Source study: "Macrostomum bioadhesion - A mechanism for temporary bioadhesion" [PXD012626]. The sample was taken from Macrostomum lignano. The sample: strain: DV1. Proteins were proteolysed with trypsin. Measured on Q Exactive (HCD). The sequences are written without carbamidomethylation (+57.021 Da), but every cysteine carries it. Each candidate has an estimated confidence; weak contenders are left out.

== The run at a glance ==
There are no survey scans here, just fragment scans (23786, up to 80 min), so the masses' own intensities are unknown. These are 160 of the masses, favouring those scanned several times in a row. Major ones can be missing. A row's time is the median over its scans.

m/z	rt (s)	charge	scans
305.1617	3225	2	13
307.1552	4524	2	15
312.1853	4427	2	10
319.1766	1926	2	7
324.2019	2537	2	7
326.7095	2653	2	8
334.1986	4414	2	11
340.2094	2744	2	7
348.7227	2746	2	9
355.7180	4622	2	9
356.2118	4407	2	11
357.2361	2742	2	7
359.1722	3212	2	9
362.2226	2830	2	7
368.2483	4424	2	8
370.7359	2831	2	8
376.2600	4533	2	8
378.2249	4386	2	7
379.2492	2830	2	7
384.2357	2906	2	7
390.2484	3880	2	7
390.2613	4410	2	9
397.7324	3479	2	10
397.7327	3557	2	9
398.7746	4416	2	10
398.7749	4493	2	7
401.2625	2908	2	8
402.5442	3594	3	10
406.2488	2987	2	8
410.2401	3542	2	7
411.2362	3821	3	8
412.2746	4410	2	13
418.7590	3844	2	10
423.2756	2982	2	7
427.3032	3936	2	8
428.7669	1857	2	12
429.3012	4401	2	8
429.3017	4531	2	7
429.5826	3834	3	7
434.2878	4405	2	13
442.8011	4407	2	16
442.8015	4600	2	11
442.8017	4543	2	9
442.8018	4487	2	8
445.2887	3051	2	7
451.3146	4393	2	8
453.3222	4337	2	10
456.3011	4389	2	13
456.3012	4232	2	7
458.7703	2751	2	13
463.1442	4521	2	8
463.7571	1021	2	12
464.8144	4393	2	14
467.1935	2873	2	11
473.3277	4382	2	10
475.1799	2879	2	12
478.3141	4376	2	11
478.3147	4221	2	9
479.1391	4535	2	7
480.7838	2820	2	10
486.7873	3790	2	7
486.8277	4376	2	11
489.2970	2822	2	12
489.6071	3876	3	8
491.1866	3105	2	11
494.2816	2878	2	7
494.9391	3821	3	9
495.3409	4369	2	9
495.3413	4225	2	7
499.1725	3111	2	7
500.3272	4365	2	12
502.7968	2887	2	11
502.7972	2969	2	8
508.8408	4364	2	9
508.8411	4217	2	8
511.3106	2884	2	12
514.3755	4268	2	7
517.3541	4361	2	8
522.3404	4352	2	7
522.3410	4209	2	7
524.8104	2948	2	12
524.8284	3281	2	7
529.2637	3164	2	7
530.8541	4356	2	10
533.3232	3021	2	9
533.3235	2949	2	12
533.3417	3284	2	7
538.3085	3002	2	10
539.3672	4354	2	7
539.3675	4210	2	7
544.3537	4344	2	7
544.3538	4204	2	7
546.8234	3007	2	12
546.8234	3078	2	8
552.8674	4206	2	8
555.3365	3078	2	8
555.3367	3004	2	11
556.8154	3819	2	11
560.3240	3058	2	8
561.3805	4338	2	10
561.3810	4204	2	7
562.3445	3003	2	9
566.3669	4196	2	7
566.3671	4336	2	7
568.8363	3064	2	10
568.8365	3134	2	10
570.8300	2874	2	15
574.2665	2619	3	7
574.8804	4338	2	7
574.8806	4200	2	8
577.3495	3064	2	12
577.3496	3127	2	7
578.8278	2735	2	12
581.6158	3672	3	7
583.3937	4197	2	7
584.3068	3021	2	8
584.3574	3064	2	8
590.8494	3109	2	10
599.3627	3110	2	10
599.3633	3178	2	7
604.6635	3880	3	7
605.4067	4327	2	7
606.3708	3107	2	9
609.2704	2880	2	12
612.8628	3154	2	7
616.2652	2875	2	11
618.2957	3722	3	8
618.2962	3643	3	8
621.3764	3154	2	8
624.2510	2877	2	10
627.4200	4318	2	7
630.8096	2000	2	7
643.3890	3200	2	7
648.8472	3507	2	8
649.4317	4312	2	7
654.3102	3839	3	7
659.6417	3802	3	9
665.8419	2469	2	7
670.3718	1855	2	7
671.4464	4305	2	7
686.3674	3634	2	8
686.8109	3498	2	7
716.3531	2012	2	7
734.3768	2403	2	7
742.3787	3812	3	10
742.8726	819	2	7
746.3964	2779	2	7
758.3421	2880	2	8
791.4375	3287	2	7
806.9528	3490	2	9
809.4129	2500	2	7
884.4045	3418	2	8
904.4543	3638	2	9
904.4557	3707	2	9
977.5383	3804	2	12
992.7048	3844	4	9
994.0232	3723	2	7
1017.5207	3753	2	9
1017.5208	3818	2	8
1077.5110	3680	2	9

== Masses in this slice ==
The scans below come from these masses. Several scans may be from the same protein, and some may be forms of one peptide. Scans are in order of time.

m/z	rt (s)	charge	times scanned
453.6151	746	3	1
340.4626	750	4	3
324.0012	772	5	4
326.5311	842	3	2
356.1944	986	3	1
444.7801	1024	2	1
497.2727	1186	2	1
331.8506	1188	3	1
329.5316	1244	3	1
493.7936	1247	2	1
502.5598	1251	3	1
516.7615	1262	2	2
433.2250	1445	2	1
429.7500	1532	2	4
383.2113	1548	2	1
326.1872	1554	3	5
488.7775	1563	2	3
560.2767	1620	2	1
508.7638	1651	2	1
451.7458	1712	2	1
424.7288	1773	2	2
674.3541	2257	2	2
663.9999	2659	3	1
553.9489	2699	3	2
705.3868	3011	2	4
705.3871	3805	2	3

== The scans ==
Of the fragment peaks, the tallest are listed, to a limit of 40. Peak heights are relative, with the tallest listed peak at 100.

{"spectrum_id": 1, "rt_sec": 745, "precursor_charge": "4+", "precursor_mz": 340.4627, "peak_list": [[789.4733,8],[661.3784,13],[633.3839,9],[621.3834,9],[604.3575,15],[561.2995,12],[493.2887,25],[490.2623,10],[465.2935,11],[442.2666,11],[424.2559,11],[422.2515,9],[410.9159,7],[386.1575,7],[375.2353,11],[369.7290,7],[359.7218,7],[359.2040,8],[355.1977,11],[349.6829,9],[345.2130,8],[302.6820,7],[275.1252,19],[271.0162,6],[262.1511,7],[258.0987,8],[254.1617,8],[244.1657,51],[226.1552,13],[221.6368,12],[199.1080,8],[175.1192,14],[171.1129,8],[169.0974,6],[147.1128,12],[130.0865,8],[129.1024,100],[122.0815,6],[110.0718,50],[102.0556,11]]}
Proposed sequence: KPRPAAPAKPTPK (0.99)
Assigned peaks: 129.1024 y1-H2O | 244.1657 y2 | 493.2887 int. PRPAA | 604.3575 b6-NH3 | 226.1552 b2 | 147.1128 y1 | 221.6368 y4^2+ | 424.2559 y4-H2O | 442.2666 y4 | 422.2515 int. PRPA | 621.3834 b6 | 130.0865 y1-NH3 | 789.4733 b8 | 345.2130 y3 | 410.9159 y12^3+ | 302.6820 b6-NH3^2+ | 369.7290 y7^2+ | 359.7218 b7^2+

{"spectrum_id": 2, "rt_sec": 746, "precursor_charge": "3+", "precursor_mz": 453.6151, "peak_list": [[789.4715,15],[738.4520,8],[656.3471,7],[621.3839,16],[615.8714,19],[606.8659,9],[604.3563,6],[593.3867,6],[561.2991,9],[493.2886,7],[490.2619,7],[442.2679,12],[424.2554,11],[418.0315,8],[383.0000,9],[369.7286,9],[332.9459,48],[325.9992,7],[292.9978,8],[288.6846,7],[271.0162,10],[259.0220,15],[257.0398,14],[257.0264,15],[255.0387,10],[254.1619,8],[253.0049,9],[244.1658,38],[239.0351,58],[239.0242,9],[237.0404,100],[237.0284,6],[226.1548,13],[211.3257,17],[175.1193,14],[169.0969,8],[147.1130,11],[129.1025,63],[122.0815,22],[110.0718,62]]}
Same neutral mass as scan 1, at another charge and at about the same time. The peaks in common include that scan's b2, b6, b8, y1, y2, y4 and y7^2+.
Proposed sequence: KPRPAAPAKPTPK (0.99)
Assigned peaks: 129.1025 y1-H2O | 244.1658 y2 | 615.8714 y12^2+ | 621.3839 b6 | 789.4715 b8 | 226.1548 b2 | 442.2679 y4 | 424.2554 y4-H2O | 147.1130 y1 | 369.7286 y7^2+ | 606.8659 b12^2+ | 738.4520 y7 | 493.2886 int. PRPAA | 604.3563 b6-NH3 | 593.3867 a6

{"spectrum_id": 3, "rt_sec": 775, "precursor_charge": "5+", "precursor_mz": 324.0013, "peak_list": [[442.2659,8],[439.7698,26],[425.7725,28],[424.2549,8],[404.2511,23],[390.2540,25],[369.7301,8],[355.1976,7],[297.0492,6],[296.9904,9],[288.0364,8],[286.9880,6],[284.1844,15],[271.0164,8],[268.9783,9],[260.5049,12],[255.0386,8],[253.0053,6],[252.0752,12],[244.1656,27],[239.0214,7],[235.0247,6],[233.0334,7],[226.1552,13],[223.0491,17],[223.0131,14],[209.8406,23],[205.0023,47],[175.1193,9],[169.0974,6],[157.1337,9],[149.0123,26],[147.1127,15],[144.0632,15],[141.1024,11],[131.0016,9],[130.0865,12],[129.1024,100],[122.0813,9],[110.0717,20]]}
Against scan 2, the neutral mass is about 257.15 Da heavier. The peaks in common include that scan's y1, y2, y4 and y7^2+.
Proposed sequence: TRKPRPAAPAKPTPK (0.90)
Assigned peaks: 129.1024 y1-H2O | 244.1656 y2 | 439.7698 b8^2+ | 404.2511 b7^2+ | 147.1127 y1 | 226.1552 y2-H2O | 130.0865 y1-NH3 | 424.2549 y4-H2O | 442.2659 y4 | 369.7301 y7^2+

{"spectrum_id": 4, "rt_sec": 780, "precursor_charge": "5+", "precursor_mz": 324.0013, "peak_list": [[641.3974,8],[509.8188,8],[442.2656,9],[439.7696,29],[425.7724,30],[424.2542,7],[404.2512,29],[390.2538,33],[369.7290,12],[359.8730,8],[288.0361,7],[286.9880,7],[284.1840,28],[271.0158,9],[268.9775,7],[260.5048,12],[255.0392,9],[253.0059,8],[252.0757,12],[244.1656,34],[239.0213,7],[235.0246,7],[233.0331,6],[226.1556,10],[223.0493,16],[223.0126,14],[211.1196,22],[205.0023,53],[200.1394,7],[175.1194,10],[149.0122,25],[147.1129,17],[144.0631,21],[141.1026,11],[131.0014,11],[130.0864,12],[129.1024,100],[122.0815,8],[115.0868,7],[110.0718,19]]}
Same precursor as scan 3 and at about the same time. Shared peaks include scan 3's b7^2+, b8^2+, y1, y2, y4 and y7^2+.
Proposed sequence: TRKPRPAAPAKPTPK (0.90)
Assigned peaks: 129.1024 y1-H2O | 244.1656 y2 | 404.2512 b7^2+ | 439.7696 b8^2+ | 147.1129 y1 | 369.7290 y7^2+ | 130.0864 y1-NH3 | 226.1556 y2-H2O | 442.2656 y4 | 641.3974 y6 | 424.2542 y4-H2O

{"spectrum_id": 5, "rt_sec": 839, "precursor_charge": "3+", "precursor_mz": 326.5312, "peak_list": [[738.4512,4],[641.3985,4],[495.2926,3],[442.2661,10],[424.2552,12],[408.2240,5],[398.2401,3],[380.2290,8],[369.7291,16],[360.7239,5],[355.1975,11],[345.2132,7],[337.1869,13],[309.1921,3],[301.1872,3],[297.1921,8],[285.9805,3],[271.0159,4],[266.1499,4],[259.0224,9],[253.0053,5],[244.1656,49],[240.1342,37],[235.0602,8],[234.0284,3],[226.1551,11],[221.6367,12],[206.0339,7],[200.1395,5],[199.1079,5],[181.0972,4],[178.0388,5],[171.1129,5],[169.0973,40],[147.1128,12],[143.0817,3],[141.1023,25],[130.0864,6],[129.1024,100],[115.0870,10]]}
Against scan 1, this peptide measures about 381.25 Da lighter. Recurring here: scan 1's y1, y2, y3, y4, y4^2+ and y7^2+. Shifted by that mass: that scan's b6 to 240.1342 (b3 here), b8 to 408.2240 (b5 here).
Proposed sequence: PAAPAKPTPK (0.99)
Assigned peaks: 129.1024 y1-H2O | 244.1656 y2 | 169.0973 b2 | 240.1342 b3 | 141.1023 a2 | 369.7291 y7^2+ | 337.1869 b4 | 221.6367 y4^2+ | 424.2552 y4-H2O | 147.1128 y1 | 226.1551 y2-H2O | 115.0870 int. AA-CO | 442.2661 y4 | 380.2290 a5 | 297.1921 int. PAK | 345.2132 y3 | 130.0864 y1-NH3 | 171.1129 int. PT-CO | 199.1079 int. PT | 408.2240 b5 | 360.7239 y7-H2O^2+ | 200.1395 int. AK | 641.3985 y6 | 738.4512 y7 | 181.0972 int. PT-H2O | 309.1921 a4 | 143.0817 int. AA | 495.2926 int. PAKPT | 398.2401 int. AKPT

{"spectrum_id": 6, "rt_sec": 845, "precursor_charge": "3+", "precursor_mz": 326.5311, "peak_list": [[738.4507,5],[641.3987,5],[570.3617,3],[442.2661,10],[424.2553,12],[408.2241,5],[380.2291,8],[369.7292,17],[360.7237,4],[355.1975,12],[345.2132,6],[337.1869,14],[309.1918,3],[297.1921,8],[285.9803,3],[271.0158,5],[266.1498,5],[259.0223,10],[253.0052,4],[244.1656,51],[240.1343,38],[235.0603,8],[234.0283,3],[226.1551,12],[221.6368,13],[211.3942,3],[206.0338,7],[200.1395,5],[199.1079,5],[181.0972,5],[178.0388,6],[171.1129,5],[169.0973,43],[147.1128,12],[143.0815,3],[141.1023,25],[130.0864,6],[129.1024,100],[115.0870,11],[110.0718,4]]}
The same precursor as scan 5 and at about the same time. The peaks in common include scan 5's y1, y2, y3, y4, y4^2+, y6, y7 and y7^2+.
Proposed sequence: PAAPAKPTPK (0.99)
Assigned peaks: 129.1024 y1-H2O | 244.1656 y2 | 169.0973 b2 | 240.1343 b3 | 141.1023 a2 | 369.7292 y7^2+ | 337.1869 b4 | 221.6368 y4^2+ | 424.2553 y4-H2O | 226.1551 y2-H2O | 147.1128 y1 | 115.0870 int. AA-CO | 442.2661 y4 | 297.1921 int. PAK | 380.2291 a5 | 345.2132 y3 | 130.0864 y1-NH3 | 408.2241 b5 | 171.1129 int. PT-CO | 181.0972 int. PT-H2O | 641.3987 y6 | 738.4507 y7 | 200.1395 int. AK | 199.1079 int. PT | 360.7237 y7-H2O^2+ | 570.3617 y5 | 309.1918 a4 | 143.0815 int. AA

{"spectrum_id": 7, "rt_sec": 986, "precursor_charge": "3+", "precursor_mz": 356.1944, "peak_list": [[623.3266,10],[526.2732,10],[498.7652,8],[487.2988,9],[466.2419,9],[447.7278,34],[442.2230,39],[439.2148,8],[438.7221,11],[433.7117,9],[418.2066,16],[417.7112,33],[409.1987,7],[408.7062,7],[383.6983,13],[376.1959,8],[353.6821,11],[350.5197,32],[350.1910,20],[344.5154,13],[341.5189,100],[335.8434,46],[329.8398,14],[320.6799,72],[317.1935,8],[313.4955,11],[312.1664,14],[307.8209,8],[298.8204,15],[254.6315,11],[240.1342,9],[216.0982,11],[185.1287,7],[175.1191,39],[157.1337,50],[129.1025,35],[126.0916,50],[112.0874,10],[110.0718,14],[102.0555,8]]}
Proposed sequence: unknown

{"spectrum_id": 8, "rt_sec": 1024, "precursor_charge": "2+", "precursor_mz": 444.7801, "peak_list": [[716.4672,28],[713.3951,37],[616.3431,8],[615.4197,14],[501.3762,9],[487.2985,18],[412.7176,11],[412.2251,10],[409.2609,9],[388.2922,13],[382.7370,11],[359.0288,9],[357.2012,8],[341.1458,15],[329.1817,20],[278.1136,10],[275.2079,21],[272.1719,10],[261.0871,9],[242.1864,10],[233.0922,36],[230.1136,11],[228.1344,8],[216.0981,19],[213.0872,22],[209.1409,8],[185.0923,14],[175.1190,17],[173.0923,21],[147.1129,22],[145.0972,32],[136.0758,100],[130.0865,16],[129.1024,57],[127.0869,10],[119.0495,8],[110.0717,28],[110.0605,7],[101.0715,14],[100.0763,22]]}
Proposed sequence: ATTNIIKK (0.99)
Assigned peaks: 129.1024 y1-H2O | 145.0972 a2 | 716.4672 y6 | 147.1129 y1 | 275.2079 y2 | 173.0923 b2 | 329.1817 int. TNI | 130.0865 y1-NH3 | 615.4197 y5 | 388.2922 y3 | 409.2609 y7^2+ | 501.3762 y4

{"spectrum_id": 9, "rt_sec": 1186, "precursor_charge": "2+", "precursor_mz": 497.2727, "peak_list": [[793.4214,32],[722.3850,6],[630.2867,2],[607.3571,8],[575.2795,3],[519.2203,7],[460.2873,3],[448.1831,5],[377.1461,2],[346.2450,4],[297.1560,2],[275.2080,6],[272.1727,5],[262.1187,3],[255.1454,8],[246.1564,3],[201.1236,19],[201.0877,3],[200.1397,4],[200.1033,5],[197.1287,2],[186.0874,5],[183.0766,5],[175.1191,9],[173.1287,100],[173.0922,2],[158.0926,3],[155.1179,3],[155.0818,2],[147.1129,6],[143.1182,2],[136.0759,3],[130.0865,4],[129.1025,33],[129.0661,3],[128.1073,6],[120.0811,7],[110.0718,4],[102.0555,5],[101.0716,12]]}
Proposed sequence: TVADFNAKK (0.99)
Assigned peaks: 173.1287 a2 | 129.1025 y1-H2O | 793.4214 y7 | 201.1236 b2 | 607.3571 y5 | 120.0811 immonium F | 275.2080 y2 | 147.1129 y1 | 722.3850 y6 | 448.1831 int. ADFN | 186.0874 int. NA | 130.0865 y1-NH3 | 346.2450 y3 | 200.1397 int. AK | 262.1187 int. FN | 460.2873 y4 | 158.0926 int. NA-CO | 630.2867 b6-H2O | 377.1461 int. DFN

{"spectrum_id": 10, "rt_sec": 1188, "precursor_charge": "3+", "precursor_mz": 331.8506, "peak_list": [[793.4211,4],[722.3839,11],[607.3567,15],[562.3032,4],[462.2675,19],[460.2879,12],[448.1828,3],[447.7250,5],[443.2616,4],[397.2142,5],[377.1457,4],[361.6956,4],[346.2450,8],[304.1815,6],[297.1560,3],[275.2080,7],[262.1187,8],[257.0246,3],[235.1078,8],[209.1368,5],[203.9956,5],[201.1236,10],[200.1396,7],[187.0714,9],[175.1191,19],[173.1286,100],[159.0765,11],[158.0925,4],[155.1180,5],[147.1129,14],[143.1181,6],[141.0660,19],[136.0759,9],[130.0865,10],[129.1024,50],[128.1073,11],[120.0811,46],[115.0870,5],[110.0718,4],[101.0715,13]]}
The same neutral mass as scan 9, at another charge and at about the same time. Shared peaks include that scan's b2, y1, y2, y3, y4, y5, y6 and y7.
Proposed sequence: TVADFNAKK (0.99)
Assigned peaks: 173.1286 a2 | 129.1024 y1-H2O | 120.0811 immonium F | 607.3567 y5 | 147.1129 y1 | 460.2879 y4 | 159.0765 int. AD-CO | 722.3839 y6 | 130.0865 y1-NH3 | 201.1236 b2 | 187.0714 int. AD | 346.2450 y3 | 262.1187 int. FN | 275.2080 y2 | 200.1396 int. AK | 304.1815 y5^2+ | 397.2142 y7^2+ | 361.6956 y6^2+ | 377.1457 int. DFN | 443.2616 y4-NH3 | 793.4211 y7 | 448.1828 int. ADFN

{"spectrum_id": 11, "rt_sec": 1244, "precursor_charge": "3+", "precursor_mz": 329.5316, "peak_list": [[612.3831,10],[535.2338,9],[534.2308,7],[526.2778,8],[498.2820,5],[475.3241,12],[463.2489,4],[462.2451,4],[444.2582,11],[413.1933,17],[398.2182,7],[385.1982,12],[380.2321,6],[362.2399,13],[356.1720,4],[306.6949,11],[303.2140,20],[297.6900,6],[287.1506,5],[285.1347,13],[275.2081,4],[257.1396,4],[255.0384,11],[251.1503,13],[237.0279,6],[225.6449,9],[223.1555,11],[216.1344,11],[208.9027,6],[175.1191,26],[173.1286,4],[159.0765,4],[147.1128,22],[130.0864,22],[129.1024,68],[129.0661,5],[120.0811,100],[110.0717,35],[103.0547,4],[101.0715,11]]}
Proposed sequence: VGAFHISKK (0.99)
Assigned peaks: 120.0811 immonium F | 129.1024 a2 | 110.0717 immonium H | 147.1128 y1 | 130.0864 y1-NH3 | 413.1933 int. GAFH | 285.1347 int. FH | 362.2399 y3 | 251.1503 int. HI | 475.3241 y4 | 306.6949 y5^2+ | 223.1555 int. HI-CO | 216.1344 int. SK | 101.0715 int. GA-CO | 444.2582 y8^2+ | 612.3831 y5 | 398.2182 int. FHI | 380.2321 y6^2+ | 297.6900 y5-H2O^2+ | 129.0661 int. GA | 257.1396 int. FH-CO | 275.2081 y2 | 356.1720 int. AFH

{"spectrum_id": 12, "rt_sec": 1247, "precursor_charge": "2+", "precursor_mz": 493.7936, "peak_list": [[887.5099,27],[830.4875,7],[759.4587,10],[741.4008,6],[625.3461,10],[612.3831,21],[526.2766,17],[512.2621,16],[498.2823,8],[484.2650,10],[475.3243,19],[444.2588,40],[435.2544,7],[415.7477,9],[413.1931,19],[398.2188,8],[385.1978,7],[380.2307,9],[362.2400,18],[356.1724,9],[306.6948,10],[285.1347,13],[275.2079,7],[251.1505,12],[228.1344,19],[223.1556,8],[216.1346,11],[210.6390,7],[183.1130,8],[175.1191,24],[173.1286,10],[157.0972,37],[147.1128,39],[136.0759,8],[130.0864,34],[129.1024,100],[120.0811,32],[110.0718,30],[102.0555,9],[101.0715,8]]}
The same neutral mass as scan 11, in a different charge state and at about the same time. Recurring here: scan 11's y1, y2, y3, y4, y5, y5^2+, y6^2+ and y8^2+.
Proposed sequence: VGAFHISKK (0.99)
Assigned peaks: 129.1024 a2 | 444.2588 y8^2+ | 147.1128 y1 | 157.0972 b2 | 130.0864 y1-NH3 | 120.0811 immonium F | 110.0718 immonium H | 887.5099 y8 | 612.3831 y5 | 413.1931 int. GAFH | 475.3243 y4 | 228.1344 b3 | 362.2400 y3 | 512.2621 b5 | 285.1347 int. FH | 251.1505 int. HI | 216.1346 int. SK | 306.6948 y5^2+ | 759.4587 y6 | 484.2650 a5 | 625.3461 b6 | 356.1724 int. AFH | 380.2307 y6^2+ | 415.7477 y7^2+ | 398.2188 int. FHI | 223.1556 int. HI-CO | 830.4875 y7 | 275.2079 y2 | 435.2544 y8-H2O^2+

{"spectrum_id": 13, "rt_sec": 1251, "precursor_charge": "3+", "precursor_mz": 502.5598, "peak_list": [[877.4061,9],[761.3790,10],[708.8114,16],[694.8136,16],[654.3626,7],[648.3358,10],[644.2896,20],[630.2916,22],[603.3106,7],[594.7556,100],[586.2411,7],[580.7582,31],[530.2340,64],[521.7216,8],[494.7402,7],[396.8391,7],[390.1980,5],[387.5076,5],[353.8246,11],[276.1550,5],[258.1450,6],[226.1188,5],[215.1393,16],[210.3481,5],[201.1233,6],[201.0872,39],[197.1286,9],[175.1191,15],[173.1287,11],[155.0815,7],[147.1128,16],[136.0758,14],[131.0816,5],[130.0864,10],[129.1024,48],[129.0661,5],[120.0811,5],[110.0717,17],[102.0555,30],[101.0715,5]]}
Proposed sequence: HRDSERYDEVEA (0.90)
Assigned peaks: 594.7556 b9^2+ | 530.2340 b8^2+ | 201.0872 y2-H2O | 102.0555 immonium E | 644.2896 b10^2+ | 110.0717 immonium H | 708.8114 b11^2+ | 136.0758 immonium Y | 521.7216 b8-NH3^2+ | 586.2411 b9-NH3^2+ | 276.1550 b2-H2O

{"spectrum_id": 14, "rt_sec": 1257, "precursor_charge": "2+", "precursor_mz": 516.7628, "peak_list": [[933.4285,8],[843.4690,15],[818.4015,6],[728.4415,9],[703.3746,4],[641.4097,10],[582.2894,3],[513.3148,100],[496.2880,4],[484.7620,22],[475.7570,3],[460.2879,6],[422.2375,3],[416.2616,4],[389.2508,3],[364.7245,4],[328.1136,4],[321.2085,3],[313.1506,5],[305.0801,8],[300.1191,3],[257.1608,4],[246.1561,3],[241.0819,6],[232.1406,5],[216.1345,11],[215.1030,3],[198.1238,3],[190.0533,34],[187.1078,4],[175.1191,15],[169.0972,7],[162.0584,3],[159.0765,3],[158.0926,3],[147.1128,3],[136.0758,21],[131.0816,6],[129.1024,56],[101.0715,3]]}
Proposed sequence: [Acetyl]-M[Oxidation]DSKPALGR (0.99)
Assigned peaks: 513.3148 y5 | 190.0533 b1 | 484.7620 parent-CH4SO^2+ | 843.4690 y8 | 175.1191 y1 | 216.1345 int. SK | 641.4097 y6 | 728.4415 y7 | 305.0801 b2 | 169.0972 int. PA | 241.0819 b2-CH4SO | 232.1406 y2 | 416.2616 y4 | 328.1136 b3-CH4SO | 257.1608 y5^2+ | 364.7245 y7^2+ | 496.2880 y5-NH3 | 422.2375 y8^2+ | 198.1238 int. SK-H2O | 162.0584 a1 | 321.2085 y6^2+ | 158.0926 y1-NH3

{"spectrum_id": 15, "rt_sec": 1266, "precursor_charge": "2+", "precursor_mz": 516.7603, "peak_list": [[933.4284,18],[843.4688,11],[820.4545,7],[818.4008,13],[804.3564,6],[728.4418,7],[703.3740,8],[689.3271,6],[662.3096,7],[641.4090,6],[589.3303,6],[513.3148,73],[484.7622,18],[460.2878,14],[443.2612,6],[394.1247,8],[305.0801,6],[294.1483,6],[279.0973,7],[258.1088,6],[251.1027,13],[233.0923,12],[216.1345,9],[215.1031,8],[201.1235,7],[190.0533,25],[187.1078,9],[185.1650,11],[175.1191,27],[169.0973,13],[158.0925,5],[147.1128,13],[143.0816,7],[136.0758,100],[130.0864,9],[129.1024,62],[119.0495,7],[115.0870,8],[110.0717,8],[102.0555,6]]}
Same precursor as scan 14 and at about the same time. Shared peaks include that scan's b1, b2, y1, y5, y6, y7 and y8.
Proposed sequence: [Acetyl]-M[Oxidation]DSKPALGR (0.99)
Assigned peaks: 513.3148 y5 | 175.1191 y1 | 190.0533 b1 | 484.7622 parent-CH4SO^2+ | 843.4688 y8 | 728.4418 y7 | 641.4090 y6 | 305.0801 b2 | 158.0925 y1-NH3

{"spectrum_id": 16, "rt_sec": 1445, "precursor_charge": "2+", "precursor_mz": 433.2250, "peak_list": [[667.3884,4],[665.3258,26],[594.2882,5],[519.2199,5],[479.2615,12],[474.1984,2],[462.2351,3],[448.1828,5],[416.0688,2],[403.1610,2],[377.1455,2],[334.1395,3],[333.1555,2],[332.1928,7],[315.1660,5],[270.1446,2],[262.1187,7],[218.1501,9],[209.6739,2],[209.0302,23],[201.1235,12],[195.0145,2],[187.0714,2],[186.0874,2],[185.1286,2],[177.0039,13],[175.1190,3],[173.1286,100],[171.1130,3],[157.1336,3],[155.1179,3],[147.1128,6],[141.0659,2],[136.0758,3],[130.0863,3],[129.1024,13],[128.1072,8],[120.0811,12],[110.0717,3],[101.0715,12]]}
Against scan 10, the neutral mass is about 128.09 Da lighter. Shared peaks include scan 10's b2 and y1. Moved by the same mass: scan 10's y3 to 218.1501 (y2 here), y4 to 332.1928 (y3 here), y5 to 479.2615 (y4 here), y6 to 594.2882 (y5 here), y7 to 665.3258 (y6 here).
Proposed sequence: TVADFNAK (0.99)
Assigned peaks: 173.1286 a2 | 665.3258 y6 | 129.1024 y1-H2O | 201.1235 b2 | 479.2615 y4 | 120.0811 immonium F | 218.1501 y2 | 332.1928 y3 | 262.1187 int. FN | 147.1128 y1 | 315.1660 y3-NH3 | 448.1828 int. ADFN | 594.2882 y5 | 334.1395 int. ADF | 171.1130 int. VA | 130.0863 y1-NH3 | 462.2351 y4-NH3 | 333.1555 int. FNA | 377.1455 int. DFN | 187.0714 int. AD | 186.0874 int. NA

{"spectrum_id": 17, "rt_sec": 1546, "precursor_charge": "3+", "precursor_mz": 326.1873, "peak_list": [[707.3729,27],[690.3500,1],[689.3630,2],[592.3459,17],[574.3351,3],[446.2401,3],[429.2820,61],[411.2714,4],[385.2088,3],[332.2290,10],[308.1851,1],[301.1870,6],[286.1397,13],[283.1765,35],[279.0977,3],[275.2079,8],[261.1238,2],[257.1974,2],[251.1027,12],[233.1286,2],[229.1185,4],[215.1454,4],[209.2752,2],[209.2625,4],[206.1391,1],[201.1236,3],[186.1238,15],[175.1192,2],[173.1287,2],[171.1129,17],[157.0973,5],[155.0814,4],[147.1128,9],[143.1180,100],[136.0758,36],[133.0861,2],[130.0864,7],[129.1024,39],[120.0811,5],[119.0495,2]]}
Proposed sequence: VGIDYPGKK (0.50); VGLDYPGKK (0.50)
I/L variants: identical fragment masses.
Assigned peaks (first sequence): 143.1180 int. GI-CO | 429.2820 y4 | 129.1024 a2 | 136.0758 immonium Y | 283.1765 int. PGK | 707.3729 y6 | 171.1129 int. GI | 592.3459 y5 | 186.1238 int. GK | 286.1397 int. GID | 251.1027 int. DY-CO | 332.2290 y3 | 147.1128 y1 | 275.2079 y2 | 130.0864 y1-NH3 | 157.0973 b2 | 215.1454 y4^2+ | 411.2714 y4-H2O | 229.1185 int. ID | 155.0814 int. PG | 279.0977 int. DY | 446.2401 int. YPGK | 385.2088 b4 | 201.1236 int. ID-CO | 257.1974 y2-H2O | 689.3630 y6-H2O | 233.1286 int. YP-CO | 261.1238 int. YP | 690.3500 y6-NH3

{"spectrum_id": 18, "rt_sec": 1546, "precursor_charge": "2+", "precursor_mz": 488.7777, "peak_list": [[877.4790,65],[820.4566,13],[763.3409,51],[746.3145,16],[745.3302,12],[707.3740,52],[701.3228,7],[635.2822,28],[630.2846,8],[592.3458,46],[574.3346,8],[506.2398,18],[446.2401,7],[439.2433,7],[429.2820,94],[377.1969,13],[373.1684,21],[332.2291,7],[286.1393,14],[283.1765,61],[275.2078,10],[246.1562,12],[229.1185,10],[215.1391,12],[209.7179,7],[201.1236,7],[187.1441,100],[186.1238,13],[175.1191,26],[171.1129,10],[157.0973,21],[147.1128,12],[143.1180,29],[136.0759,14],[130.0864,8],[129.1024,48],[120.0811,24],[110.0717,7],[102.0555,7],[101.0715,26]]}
Proposed sequence: VGIDYPGKK (0.50); VGLDYPGKK (0.50)
I/L variants: identical fragment masses.
Assigned peaks (first sequence): 429.2820 y4 | 877.4790 y8 | 283.1765 int. PGK | 707.3740 y6 | 129.1024 a2 | 592.3458 y5 | 143.1180 int. GI-CO | 157.0973 b2 | 136.0759 immonium Y | 286.1393 int. GID | 820.4566 y7 | 186.1238 int. GK | 147.1128 y1 | 171.1129 int. GI | 229.1185 int. ID | 275.2078 y2 | 130.0864 y1-NH3 | 439.2433 y8^2+ | 446.2401 int. YPGK | 332.2291 y3 | 201.1236 int. ID-CO
Probable second peptide in the scan: TLQEEMAR [z=2] - 175.1191 y1 | 215.1391 b2 | 246.1562 y2 | 377.1969 y3 | 506.2398 y4 | 635.2822 y5 | 763.3409 y6

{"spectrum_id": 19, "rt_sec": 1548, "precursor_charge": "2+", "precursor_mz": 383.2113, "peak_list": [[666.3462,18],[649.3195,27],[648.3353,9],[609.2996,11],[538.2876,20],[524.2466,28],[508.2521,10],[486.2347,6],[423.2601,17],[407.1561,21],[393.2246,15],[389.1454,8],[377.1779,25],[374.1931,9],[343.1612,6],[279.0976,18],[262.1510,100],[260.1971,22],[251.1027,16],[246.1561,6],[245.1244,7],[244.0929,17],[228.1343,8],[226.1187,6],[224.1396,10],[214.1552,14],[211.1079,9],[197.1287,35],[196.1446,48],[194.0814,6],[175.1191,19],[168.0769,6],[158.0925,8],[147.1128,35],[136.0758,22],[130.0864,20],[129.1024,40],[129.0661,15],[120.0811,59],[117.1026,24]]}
Proposed sequence: TMSSVLK (0.50)
Assigned peaks: 129.1024 y1-H2O | 147.1128 y1 | 260.1971 y2 | 407.1561 b4 | 130.0864 y1-NH3 | 389.1454 b4-H2O

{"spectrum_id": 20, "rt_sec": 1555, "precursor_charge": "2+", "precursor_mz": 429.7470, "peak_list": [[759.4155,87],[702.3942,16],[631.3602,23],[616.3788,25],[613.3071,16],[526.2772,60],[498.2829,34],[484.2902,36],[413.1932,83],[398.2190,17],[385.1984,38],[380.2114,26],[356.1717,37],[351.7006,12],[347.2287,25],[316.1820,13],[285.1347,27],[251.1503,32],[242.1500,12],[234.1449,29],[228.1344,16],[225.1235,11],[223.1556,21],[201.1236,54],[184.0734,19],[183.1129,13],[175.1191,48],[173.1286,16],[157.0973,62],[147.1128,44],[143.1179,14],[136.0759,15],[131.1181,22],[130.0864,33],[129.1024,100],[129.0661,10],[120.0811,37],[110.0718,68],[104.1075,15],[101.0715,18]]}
Against scan 12, this peptide measures about 128.09 Da lighter. Recurring here: scan 12's b2, b3 and y1. Shifted by that mass, divided by the ion's charge: that scan's y3 to 234.1449 (y2 here), y4 to 347.2287 (y3 here), y5 to 484.2902 (y4 here), y6 to 631.3602 (y5 here), y6^2+ to 316.1820 (y5^2+ here).
Proposed sequence: VGAFHISK (0.99)
Assigned peaks: 129.1024 a2 | 759.4155 y7 | 413.1932 int. GAFH | 110.0718 immonium H | 157.0973 b2 | 201.1236 int. IS | 147.1128 y1 | 120.0811 immonium F | 356.1717 int. AFH | 484.2902 y4 | 130.0864 y1-NH3 | 251.1503 int. HI | 234.1449 y2 | 285.1347 int. FH | 380.2114 y7^2+ | 347.2287 y3 | 631.3602 y5 | 223.1556 int. HI-CO | 101.0715 int. GA-CO | 398.2190 int. FHI | 702.3942 y6 | 228.1344 b3 | 173.1286 int. IS-CO | 183.1129 int. IS-H2O | 316.1820 y5^2+ | 351.7006 y6^2+ | 129.0661 int. GA

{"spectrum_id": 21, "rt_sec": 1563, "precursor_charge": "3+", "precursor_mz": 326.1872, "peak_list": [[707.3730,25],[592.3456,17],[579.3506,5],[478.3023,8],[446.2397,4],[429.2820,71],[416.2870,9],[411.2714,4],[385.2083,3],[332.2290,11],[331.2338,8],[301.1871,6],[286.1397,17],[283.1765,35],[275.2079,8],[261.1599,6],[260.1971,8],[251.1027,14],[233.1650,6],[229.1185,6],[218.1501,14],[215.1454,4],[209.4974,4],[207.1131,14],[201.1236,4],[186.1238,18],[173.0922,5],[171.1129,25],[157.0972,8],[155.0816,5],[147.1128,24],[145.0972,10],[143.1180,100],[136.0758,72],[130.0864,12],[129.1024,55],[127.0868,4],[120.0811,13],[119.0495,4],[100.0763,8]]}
Proposed sequence: VGIDYPGKK (0.50); VGLDYPGKK (0.50)
I/L variants: identical fragment masses.
Assigned peaks (first sequence): 143.1180 int. GI-CO | 136.0758 immonium Y | 429.2820 y4 | 129.1024 a2 | 283.1765 int. PGK | 707.3730 y6 | 171.1129 int. GI | 147.1128 y1 | 186.1238 int. GK | 592.3456 y5 | 286.1397 int. GID | 130.0864 y1-NH3 | 332.2290 y3 | 275.2079 y2 | 157.0972 b2 | 229.1185 int. ID | 155.0816 int. PG | 411.2714 y4-H2O | 215.1454 y4^2+ | 127.0868 int. PG-CO | 201.1236 int. ID-CO | 446.2397 int. YPGK | 385.2083 b4

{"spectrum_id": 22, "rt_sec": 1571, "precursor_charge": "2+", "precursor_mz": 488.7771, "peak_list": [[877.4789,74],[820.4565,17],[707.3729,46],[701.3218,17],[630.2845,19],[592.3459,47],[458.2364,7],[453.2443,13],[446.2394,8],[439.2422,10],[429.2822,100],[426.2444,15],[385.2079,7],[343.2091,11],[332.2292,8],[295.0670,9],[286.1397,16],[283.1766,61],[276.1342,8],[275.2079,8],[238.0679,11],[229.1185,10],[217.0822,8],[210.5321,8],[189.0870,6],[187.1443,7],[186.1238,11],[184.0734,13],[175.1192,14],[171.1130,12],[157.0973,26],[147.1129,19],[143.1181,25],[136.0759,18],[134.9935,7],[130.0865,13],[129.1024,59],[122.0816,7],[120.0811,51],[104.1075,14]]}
Proposed sequence: VGIDYPGKK (0.50); VGLDYPGKK (0.50)
I/L variants: identical fragment masses.
Assigned peaks (first sequence): 429.2822 y4 | 877.4789 y8 | 283.1766 int. PGK | 129.1024 a2 | 592.3459 y5 | 707.3729 y6 | 157.0973 b2 | 143.1181 int. GI-CO | 147.1129 y1 | 136.0759 immonium Y | 820.4565 y7 | 286.1397 int. GID | 130.0865 y1-NH3 | 171.1130 int. GI | 186.1238 int. GK | 229.1185 int. ID | 439.2422 y8^2+ | 275.2079 y2 | 446.2394 int. YPGK | 332.2292 y3 | 385.2079 b4

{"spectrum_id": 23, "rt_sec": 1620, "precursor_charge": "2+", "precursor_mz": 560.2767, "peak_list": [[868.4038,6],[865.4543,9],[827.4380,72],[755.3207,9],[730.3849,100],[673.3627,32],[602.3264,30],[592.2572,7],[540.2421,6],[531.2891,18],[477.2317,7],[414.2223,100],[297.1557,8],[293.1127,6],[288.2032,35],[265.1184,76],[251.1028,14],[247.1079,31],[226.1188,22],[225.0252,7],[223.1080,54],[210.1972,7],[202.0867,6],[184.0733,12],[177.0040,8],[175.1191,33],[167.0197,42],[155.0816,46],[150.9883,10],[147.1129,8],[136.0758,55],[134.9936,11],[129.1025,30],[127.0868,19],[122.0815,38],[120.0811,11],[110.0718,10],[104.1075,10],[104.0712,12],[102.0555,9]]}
Proposed sequence: EYPGAANEIR (0.99)
Assigned peaks: 730.3849 y7 | 414.2223 y8^2+ | 265.1184 a2 | 827.4380 y8 | 136.0758 immonium Y | 155.0816 int. PG | 288.2032 y2 | 175.1191 y1 | 673.3627 y6 | 602.3264 y5 | 226.1188 int. PGA | 127.0868 int. PG-CO | 531.2891 y4 | 102.0555 a1 | 297.1557 int. PGAA | 540.2421 int. PGAANE | 293.1127 b2

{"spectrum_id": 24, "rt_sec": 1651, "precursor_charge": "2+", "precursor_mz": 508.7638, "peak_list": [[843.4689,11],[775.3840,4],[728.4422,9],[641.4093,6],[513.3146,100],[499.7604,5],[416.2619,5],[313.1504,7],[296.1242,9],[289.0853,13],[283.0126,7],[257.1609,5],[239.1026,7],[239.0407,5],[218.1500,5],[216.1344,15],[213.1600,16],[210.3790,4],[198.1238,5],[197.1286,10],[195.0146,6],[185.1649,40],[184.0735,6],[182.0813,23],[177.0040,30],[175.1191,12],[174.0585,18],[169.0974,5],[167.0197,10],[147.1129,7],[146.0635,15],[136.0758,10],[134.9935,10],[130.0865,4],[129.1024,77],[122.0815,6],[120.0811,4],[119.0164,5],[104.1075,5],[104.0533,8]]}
Against scan 15, this peptide measures about 15.99 Da lighter. The peaks in common include that scan's y1, y5, y6, y7 and y8. Shifted by that mass: scan 15's b1 to 174.0585, b2 to 289.0853.
Proposed sequence: [Acetyl]-MDSKPALGR (0.99)
Assigned peaks: 513.3146 y5 | 174.0585 b1 | 146.0635 a1 | 289.0853 b2 | 175.1191 y1 | 843.4689 y8 | 728.4422 y7 | 104.0533 immonium M | 641.4093 y6 | 499.7604 parent-H2O^2+ | 257.1609 y5^2+ | 416.2619 y4

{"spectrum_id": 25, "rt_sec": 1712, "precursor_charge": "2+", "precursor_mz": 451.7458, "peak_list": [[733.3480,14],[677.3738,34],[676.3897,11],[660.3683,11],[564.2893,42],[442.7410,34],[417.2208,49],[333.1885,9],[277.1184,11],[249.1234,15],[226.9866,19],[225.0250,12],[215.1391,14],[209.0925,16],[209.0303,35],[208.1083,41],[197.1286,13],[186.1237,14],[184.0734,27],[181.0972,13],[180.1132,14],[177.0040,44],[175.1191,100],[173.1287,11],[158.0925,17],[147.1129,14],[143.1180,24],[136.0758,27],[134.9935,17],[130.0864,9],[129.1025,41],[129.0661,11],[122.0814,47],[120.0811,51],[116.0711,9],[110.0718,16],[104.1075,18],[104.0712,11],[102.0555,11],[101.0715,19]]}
Proposed sequence: QPIFGANR (0.99)
Assigned peaks: 175.1191 y1 | 120.0811 immonium F | 417.2208 y4 | 564.2893 y5 | 208.1083 b2-H2O | 442.7410 parent-H2O^2+ | 677.3738 y6 | 101.0715 a1 | 158.0925 y1-NH3 | 209.0925 b2-NH3 | 129.0661 int. GA

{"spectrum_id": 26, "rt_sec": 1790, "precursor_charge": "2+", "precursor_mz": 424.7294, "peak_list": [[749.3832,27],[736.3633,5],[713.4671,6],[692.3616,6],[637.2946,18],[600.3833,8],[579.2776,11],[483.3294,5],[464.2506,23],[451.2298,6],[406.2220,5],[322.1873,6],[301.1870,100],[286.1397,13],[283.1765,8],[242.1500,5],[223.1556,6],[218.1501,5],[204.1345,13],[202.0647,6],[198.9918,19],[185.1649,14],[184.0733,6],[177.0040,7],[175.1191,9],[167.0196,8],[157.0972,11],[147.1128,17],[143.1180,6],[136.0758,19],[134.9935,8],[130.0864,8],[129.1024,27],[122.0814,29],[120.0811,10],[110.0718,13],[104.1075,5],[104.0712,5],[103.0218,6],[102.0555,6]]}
Proposed sequence: VGIDYPGK (0.50); VGLDYPGK (0.50)
I/L variants: identical fragment masses.
Assigned peaks (first sequence): 301.1870 y3 | 749.3832 y7 | 129.1024 a2 | 464.2506 y4 | 136.0758 immonium Y | 147.1128 y1 | 204.1345 y2 | 286.1397 int. GID | 157.0972 b2 | 579.2776 y5 | 130.0864 y1-NH3 | 283.1765 y3-H2O | 692.3616 y6

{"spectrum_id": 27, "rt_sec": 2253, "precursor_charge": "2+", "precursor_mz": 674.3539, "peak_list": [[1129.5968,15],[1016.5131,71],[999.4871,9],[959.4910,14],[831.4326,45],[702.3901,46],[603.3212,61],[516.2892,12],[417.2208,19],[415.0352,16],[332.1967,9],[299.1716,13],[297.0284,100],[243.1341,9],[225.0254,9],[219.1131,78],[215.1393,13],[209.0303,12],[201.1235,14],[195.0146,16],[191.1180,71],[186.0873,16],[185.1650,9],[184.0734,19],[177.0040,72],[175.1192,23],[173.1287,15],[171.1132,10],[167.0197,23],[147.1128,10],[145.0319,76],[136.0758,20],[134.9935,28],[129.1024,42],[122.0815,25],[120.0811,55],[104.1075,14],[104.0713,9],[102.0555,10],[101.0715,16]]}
Proposed sequence: AFLGQEVSVNAGR (0.99)
Assigned peaks: 219.1131 b2 | 1016.5131 y10 | 191.1180 a2 | 603.3212 y6 | 120.0811 immonium F | 702.3901 y7 | 831.4326 y8 | 175.1192 y1 | 417.2208 y4 | 101.0715 immonium Q | 186.0873 int. GQ | 1129.5968 y11 | 959.4910 y9 | 299.1716 int. LGQ | 516.2892 y5 | 171.1132 int. LG | 102.0555 immonium E | 332.1967 b3 | 999.4871 y10-NH3

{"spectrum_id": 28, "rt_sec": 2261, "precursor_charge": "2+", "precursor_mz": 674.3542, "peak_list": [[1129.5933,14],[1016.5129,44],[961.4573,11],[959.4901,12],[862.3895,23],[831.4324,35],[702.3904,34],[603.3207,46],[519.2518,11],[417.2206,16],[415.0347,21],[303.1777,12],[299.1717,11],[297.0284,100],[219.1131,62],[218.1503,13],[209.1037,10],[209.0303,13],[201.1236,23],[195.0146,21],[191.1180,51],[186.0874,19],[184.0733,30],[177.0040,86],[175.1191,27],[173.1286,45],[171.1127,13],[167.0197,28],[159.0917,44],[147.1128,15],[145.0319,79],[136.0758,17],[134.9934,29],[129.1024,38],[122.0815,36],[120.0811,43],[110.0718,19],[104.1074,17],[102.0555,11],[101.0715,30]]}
Same precursor as scan 27 and at about the same time. Recurring here: scan 27's y1, y4, y6, y7, y8, y9, y10 and y11.
Proposed sequence: AFLGQEVSVNAGR (0.99)
Assigned peaks: 219.1131 b2 | 191.1180 a2 | 603.3207 y6 | 1016.5129 y10 | 120.0811 immonium F | 831.4324 y8 | 702.3904 y7 | 101.0715 immonium Q | 175.1191 y1 | 417.2206 y4 | 1129.5933 y11 | 303.1777 y3 | 959.4901 y9 | 102.0555 immonium E | 299.1717 int. LGQ

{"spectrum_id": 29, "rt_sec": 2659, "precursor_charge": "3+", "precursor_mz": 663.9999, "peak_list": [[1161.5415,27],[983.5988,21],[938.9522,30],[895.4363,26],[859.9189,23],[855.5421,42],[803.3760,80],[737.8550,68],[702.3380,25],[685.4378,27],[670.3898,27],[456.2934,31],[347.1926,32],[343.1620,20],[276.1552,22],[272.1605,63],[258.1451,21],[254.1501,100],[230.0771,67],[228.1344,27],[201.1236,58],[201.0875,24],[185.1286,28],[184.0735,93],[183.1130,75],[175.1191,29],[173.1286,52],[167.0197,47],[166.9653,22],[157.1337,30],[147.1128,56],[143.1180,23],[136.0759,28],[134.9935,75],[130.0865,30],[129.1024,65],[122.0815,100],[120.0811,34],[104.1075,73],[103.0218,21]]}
Proposed sequence: LSALMAEIEAEREAEAEK (0.99)
Assigned peaks: 254.1501 b3-H2O | 803.3760 y14^2+ | 183.1130 b2-H2O | 737.8550 y13^2+ | 129.1024 y1-H2O | 272.1605 b3 | 201.1236 b2 | 147.1128 y1 | 173.1286 a2 | 347.1926 y3 | 938.9522 y17^2+ | 130.0865 y1-NH3 | 157.1337 int. AL-CO | 185.1286 int. AL | 1161.5415 y10 | 895.4363 y16^2+ | 702.3380 y12^2+ | 201.0875 int. AE | 859.9189 y15^2+ | 276.1552 y2 | 258.1451 y2-H2O

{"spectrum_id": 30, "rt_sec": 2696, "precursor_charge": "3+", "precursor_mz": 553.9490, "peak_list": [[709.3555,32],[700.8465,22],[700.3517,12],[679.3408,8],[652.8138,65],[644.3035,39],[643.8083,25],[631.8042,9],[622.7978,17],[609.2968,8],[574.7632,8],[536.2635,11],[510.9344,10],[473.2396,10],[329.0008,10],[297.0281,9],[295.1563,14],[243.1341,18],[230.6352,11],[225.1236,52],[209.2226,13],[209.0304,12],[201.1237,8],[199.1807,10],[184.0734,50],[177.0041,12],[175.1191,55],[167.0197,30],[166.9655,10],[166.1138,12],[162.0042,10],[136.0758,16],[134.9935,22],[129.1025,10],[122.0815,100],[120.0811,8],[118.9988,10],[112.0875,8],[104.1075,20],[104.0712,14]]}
Proposed sequence: [Acetyl]-SLLSEVERDEERR (0.99)
Assigned peaks: 652.8138 y10^2+ | 175.1191 y1 | 225.1236 b2-H2O | 644.3035 y10-NH3^2+ | 709.3555 y11^2+ | 643.8083 y10-H2O^2+ | 700.8465 y11-NH3^2+ | 243.1341 b2 | 295.1563 y4^2+ | 700.3517 y11-H2O^2+ | 166.1138 y2^2+ | 230.6352 y3^2+ | 510.9344 y12^3+ | 473.2396 y11^3+ | 201.1237 int. LS | 609.2968 y9^2+ | 112.0875 immonium R-NH3

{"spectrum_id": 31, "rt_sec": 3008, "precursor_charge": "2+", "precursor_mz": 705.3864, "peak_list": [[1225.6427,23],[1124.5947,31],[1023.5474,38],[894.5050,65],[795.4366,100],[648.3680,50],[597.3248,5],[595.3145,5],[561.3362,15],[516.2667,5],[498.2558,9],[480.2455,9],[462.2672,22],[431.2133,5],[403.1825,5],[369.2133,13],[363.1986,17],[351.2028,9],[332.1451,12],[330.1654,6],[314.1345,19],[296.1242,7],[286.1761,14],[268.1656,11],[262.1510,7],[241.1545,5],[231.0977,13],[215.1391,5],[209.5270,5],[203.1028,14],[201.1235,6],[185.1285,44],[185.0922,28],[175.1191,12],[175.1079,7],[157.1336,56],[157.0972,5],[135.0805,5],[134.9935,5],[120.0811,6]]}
Proposed sequence: ALTTEVFSVVTSR (0.99)
Assigned peaks: 795.4366 y7 | 894.5050 y8 | 157.1336 a2 | 648.3680 y6 | 185.1285 b2 | 1023.5474 y9 | 1124.5947 y10 | 185.0922 int. TT-H2O | 1225.6427 y11 | 462.2672 y4 | 314.1345 int. TTE-H2O | 363.1986 y3 | 561.3362 y5 | 286.1761 b3 | 203.1028 int. TT | 369.2133 b4-H2O | 231.0977 int. TE | 332.1451 int. TTE | 175.1191 y1 | 268.1656 b3-H2O | 498.2558 b5-H2O | 175.1079 int. TT-CO | 262.1510 y2 | 120.0811 immonium F | 330.1654 int. TEV | 201.1235 int. VT | 215.1391 int. LT | 516.2667 b5 | 431.2133 int. TTEV | 597.3248 b6-H2O

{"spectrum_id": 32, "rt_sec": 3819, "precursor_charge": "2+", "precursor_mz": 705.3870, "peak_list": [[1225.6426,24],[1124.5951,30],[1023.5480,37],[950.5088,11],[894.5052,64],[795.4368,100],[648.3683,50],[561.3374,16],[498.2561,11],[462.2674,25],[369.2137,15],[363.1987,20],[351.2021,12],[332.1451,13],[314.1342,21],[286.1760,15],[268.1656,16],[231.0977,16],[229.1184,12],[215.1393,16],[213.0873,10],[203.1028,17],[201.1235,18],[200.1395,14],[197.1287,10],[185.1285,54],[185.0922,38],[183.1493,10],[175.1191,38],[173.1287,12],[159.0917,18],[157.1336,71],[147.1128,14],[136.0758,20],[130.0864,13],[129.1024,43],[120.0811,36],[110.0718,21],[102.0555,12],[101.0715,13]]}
Same precursor as scan 31, but 14 min later. Shared peaks include that scan's y4, y5, y6, y7, y8, y9, y10 and y11.
Proposed sequence: ALTTEVFSVVTSR (0.99)
Assigned peaks: 795.4368 y7 | 157.1336 a2 | 894.5052 y8 | 185.1285 b2 | 648.3683 y6 | 175.1191 y1 | 185.0922 int. TT-H2O | 1023.5480 y9 | 120.0811 immonium F | 1124.5951 y10 | 462.2674 y4 | 1225.6426 y11 | 314.1342 int. TTE-H2O | 363.1987 y3 | 201.1235 int. VT | 203.1028 int. TT | 231.0977 int. TE | 561.3374 y5 | 268.1656 b3-H2O | 215.1393 int. LT | 369.2137 b4-H2O | 286.1760 b3 | 332.1451 int. TTE | 173.1287 int. VT-CO | 102.0555 immonium E | 229.1184 int. EV | 498.2561 b5-H2O | 197.1287 int. LT-H2O | 213.0873 int. TE-H2O

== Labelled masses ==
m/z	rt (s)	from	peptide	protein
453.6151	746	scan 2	KPRPAAPAKPTPK	H15 domain-containing protein (A0A1I8J307)
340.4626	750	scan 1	KPRPAAPAKPTPK	H15 domain-containing protein (A0A1I8J307)
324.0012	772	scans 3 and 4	TRKPRPAAPAKPTPK	H15 domain-containing protein (A0A1I8J307)
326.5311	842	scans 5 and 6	PAAPAKPTPK	H15 domain-containing protein (A0A1I8J307)
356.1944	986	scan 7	no label	-
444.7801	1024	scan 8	ATTNIIKK	H15 domain-containing protein (A0A1I8J307)
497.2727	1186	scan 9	TVADFNAKK	Protein virilizer (A0A1I8G339)
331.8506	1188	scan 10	TVADFNAKK	Protein virilizer (A0A1I8G339)
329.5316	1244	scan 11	VGAFHISKK	Protein virilizer (A0A1I8G339)
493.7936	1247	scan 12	VGAFHISKK	Protein virilizer (A0A1I8G339)
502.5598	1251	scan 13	HRDSERYDEVEA	Protein virilizer (A0A1I8G339)
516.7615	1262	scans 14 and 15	[Acetyl]-M[Oxidation]DSKPALGR	H15 domain-containing protein (A0A1I8J307)
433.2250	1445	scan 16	TVADFNAK	Protein virilizer (A0A1I8G339)
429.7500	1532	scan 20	VGAFHISK	Protein virilizer (A0A1I8G339)
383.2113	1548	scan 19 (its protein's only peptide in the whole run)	TMSSVLK (uncertain)	VWFA domain-containing protein (A0A1I8JHM6), if the peptide is right (rests on one peptide)
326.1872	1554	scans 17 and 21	VGIDYPGKK (I or L uncertain)	Protein virilizer (A0A1I8G339)
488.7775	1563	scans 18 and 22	VGIDYPGKK (I or L uncertain)	Protein virilizer (A0A1I8G339)
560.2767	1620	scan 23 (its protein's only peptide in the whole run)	EYPGAANEIR	Uncharacterized protein (A0A267ETU6) (rests on one peptide)
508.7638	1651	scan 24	[Acetyl]-MDSKPALGR	H15 domain-containing protein (A0A1I8J307)
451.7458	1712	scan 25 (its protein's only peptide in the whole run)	QPIFGANR	GRAM domain-containing protein (A0A267DJT7) (rests on one peptide)
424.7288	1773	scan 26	VGIDYPGK (I or L uncertain)	Protein virilizer (A0A1I8G339)
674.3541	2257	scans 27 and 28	AFLGQEVSVNAGR	H15 domain-containing protein (A0A1I8J307)
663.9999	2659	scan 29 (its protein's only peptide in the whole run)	LSALMAEIEAEREAEAEK	Proteasome subunit alpha type (A0A267H5G8) (rests on one peptide)
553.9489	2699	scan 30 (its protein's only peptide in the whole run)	[Acetyl]-SLLSEVERDEERR	RNA helicase (A0A267F0P8) (rests on one peptide)
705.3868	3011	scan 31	ALTTEVFSVVTSR	Protein virilizer (A0A1I8G339)
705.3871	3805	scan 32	ALTTEVFSVVTSR	Protein virilizer (A0A1I8G339)

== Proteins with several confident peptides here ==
- Scans 1, 2, 3, 4, 5, 6, 8, 14, 15, 24, 27 and 28: 6 peptides of H15 domain-containing protein (A0A1I8J307). These scans cover residues 1-9, 36-43, 61-73 and 77-91 of its 112 residues.
- Scans 9, 10, 11, 12, 13, 16, 17, 18, 20, 21, 22, 26, 31 and 32: 8 peptides of Protein virilizer (A0A1I8G339). These scans cover residues 47-55, 68-76, 96-104, 159-171 and 314-325 of its 325 residues.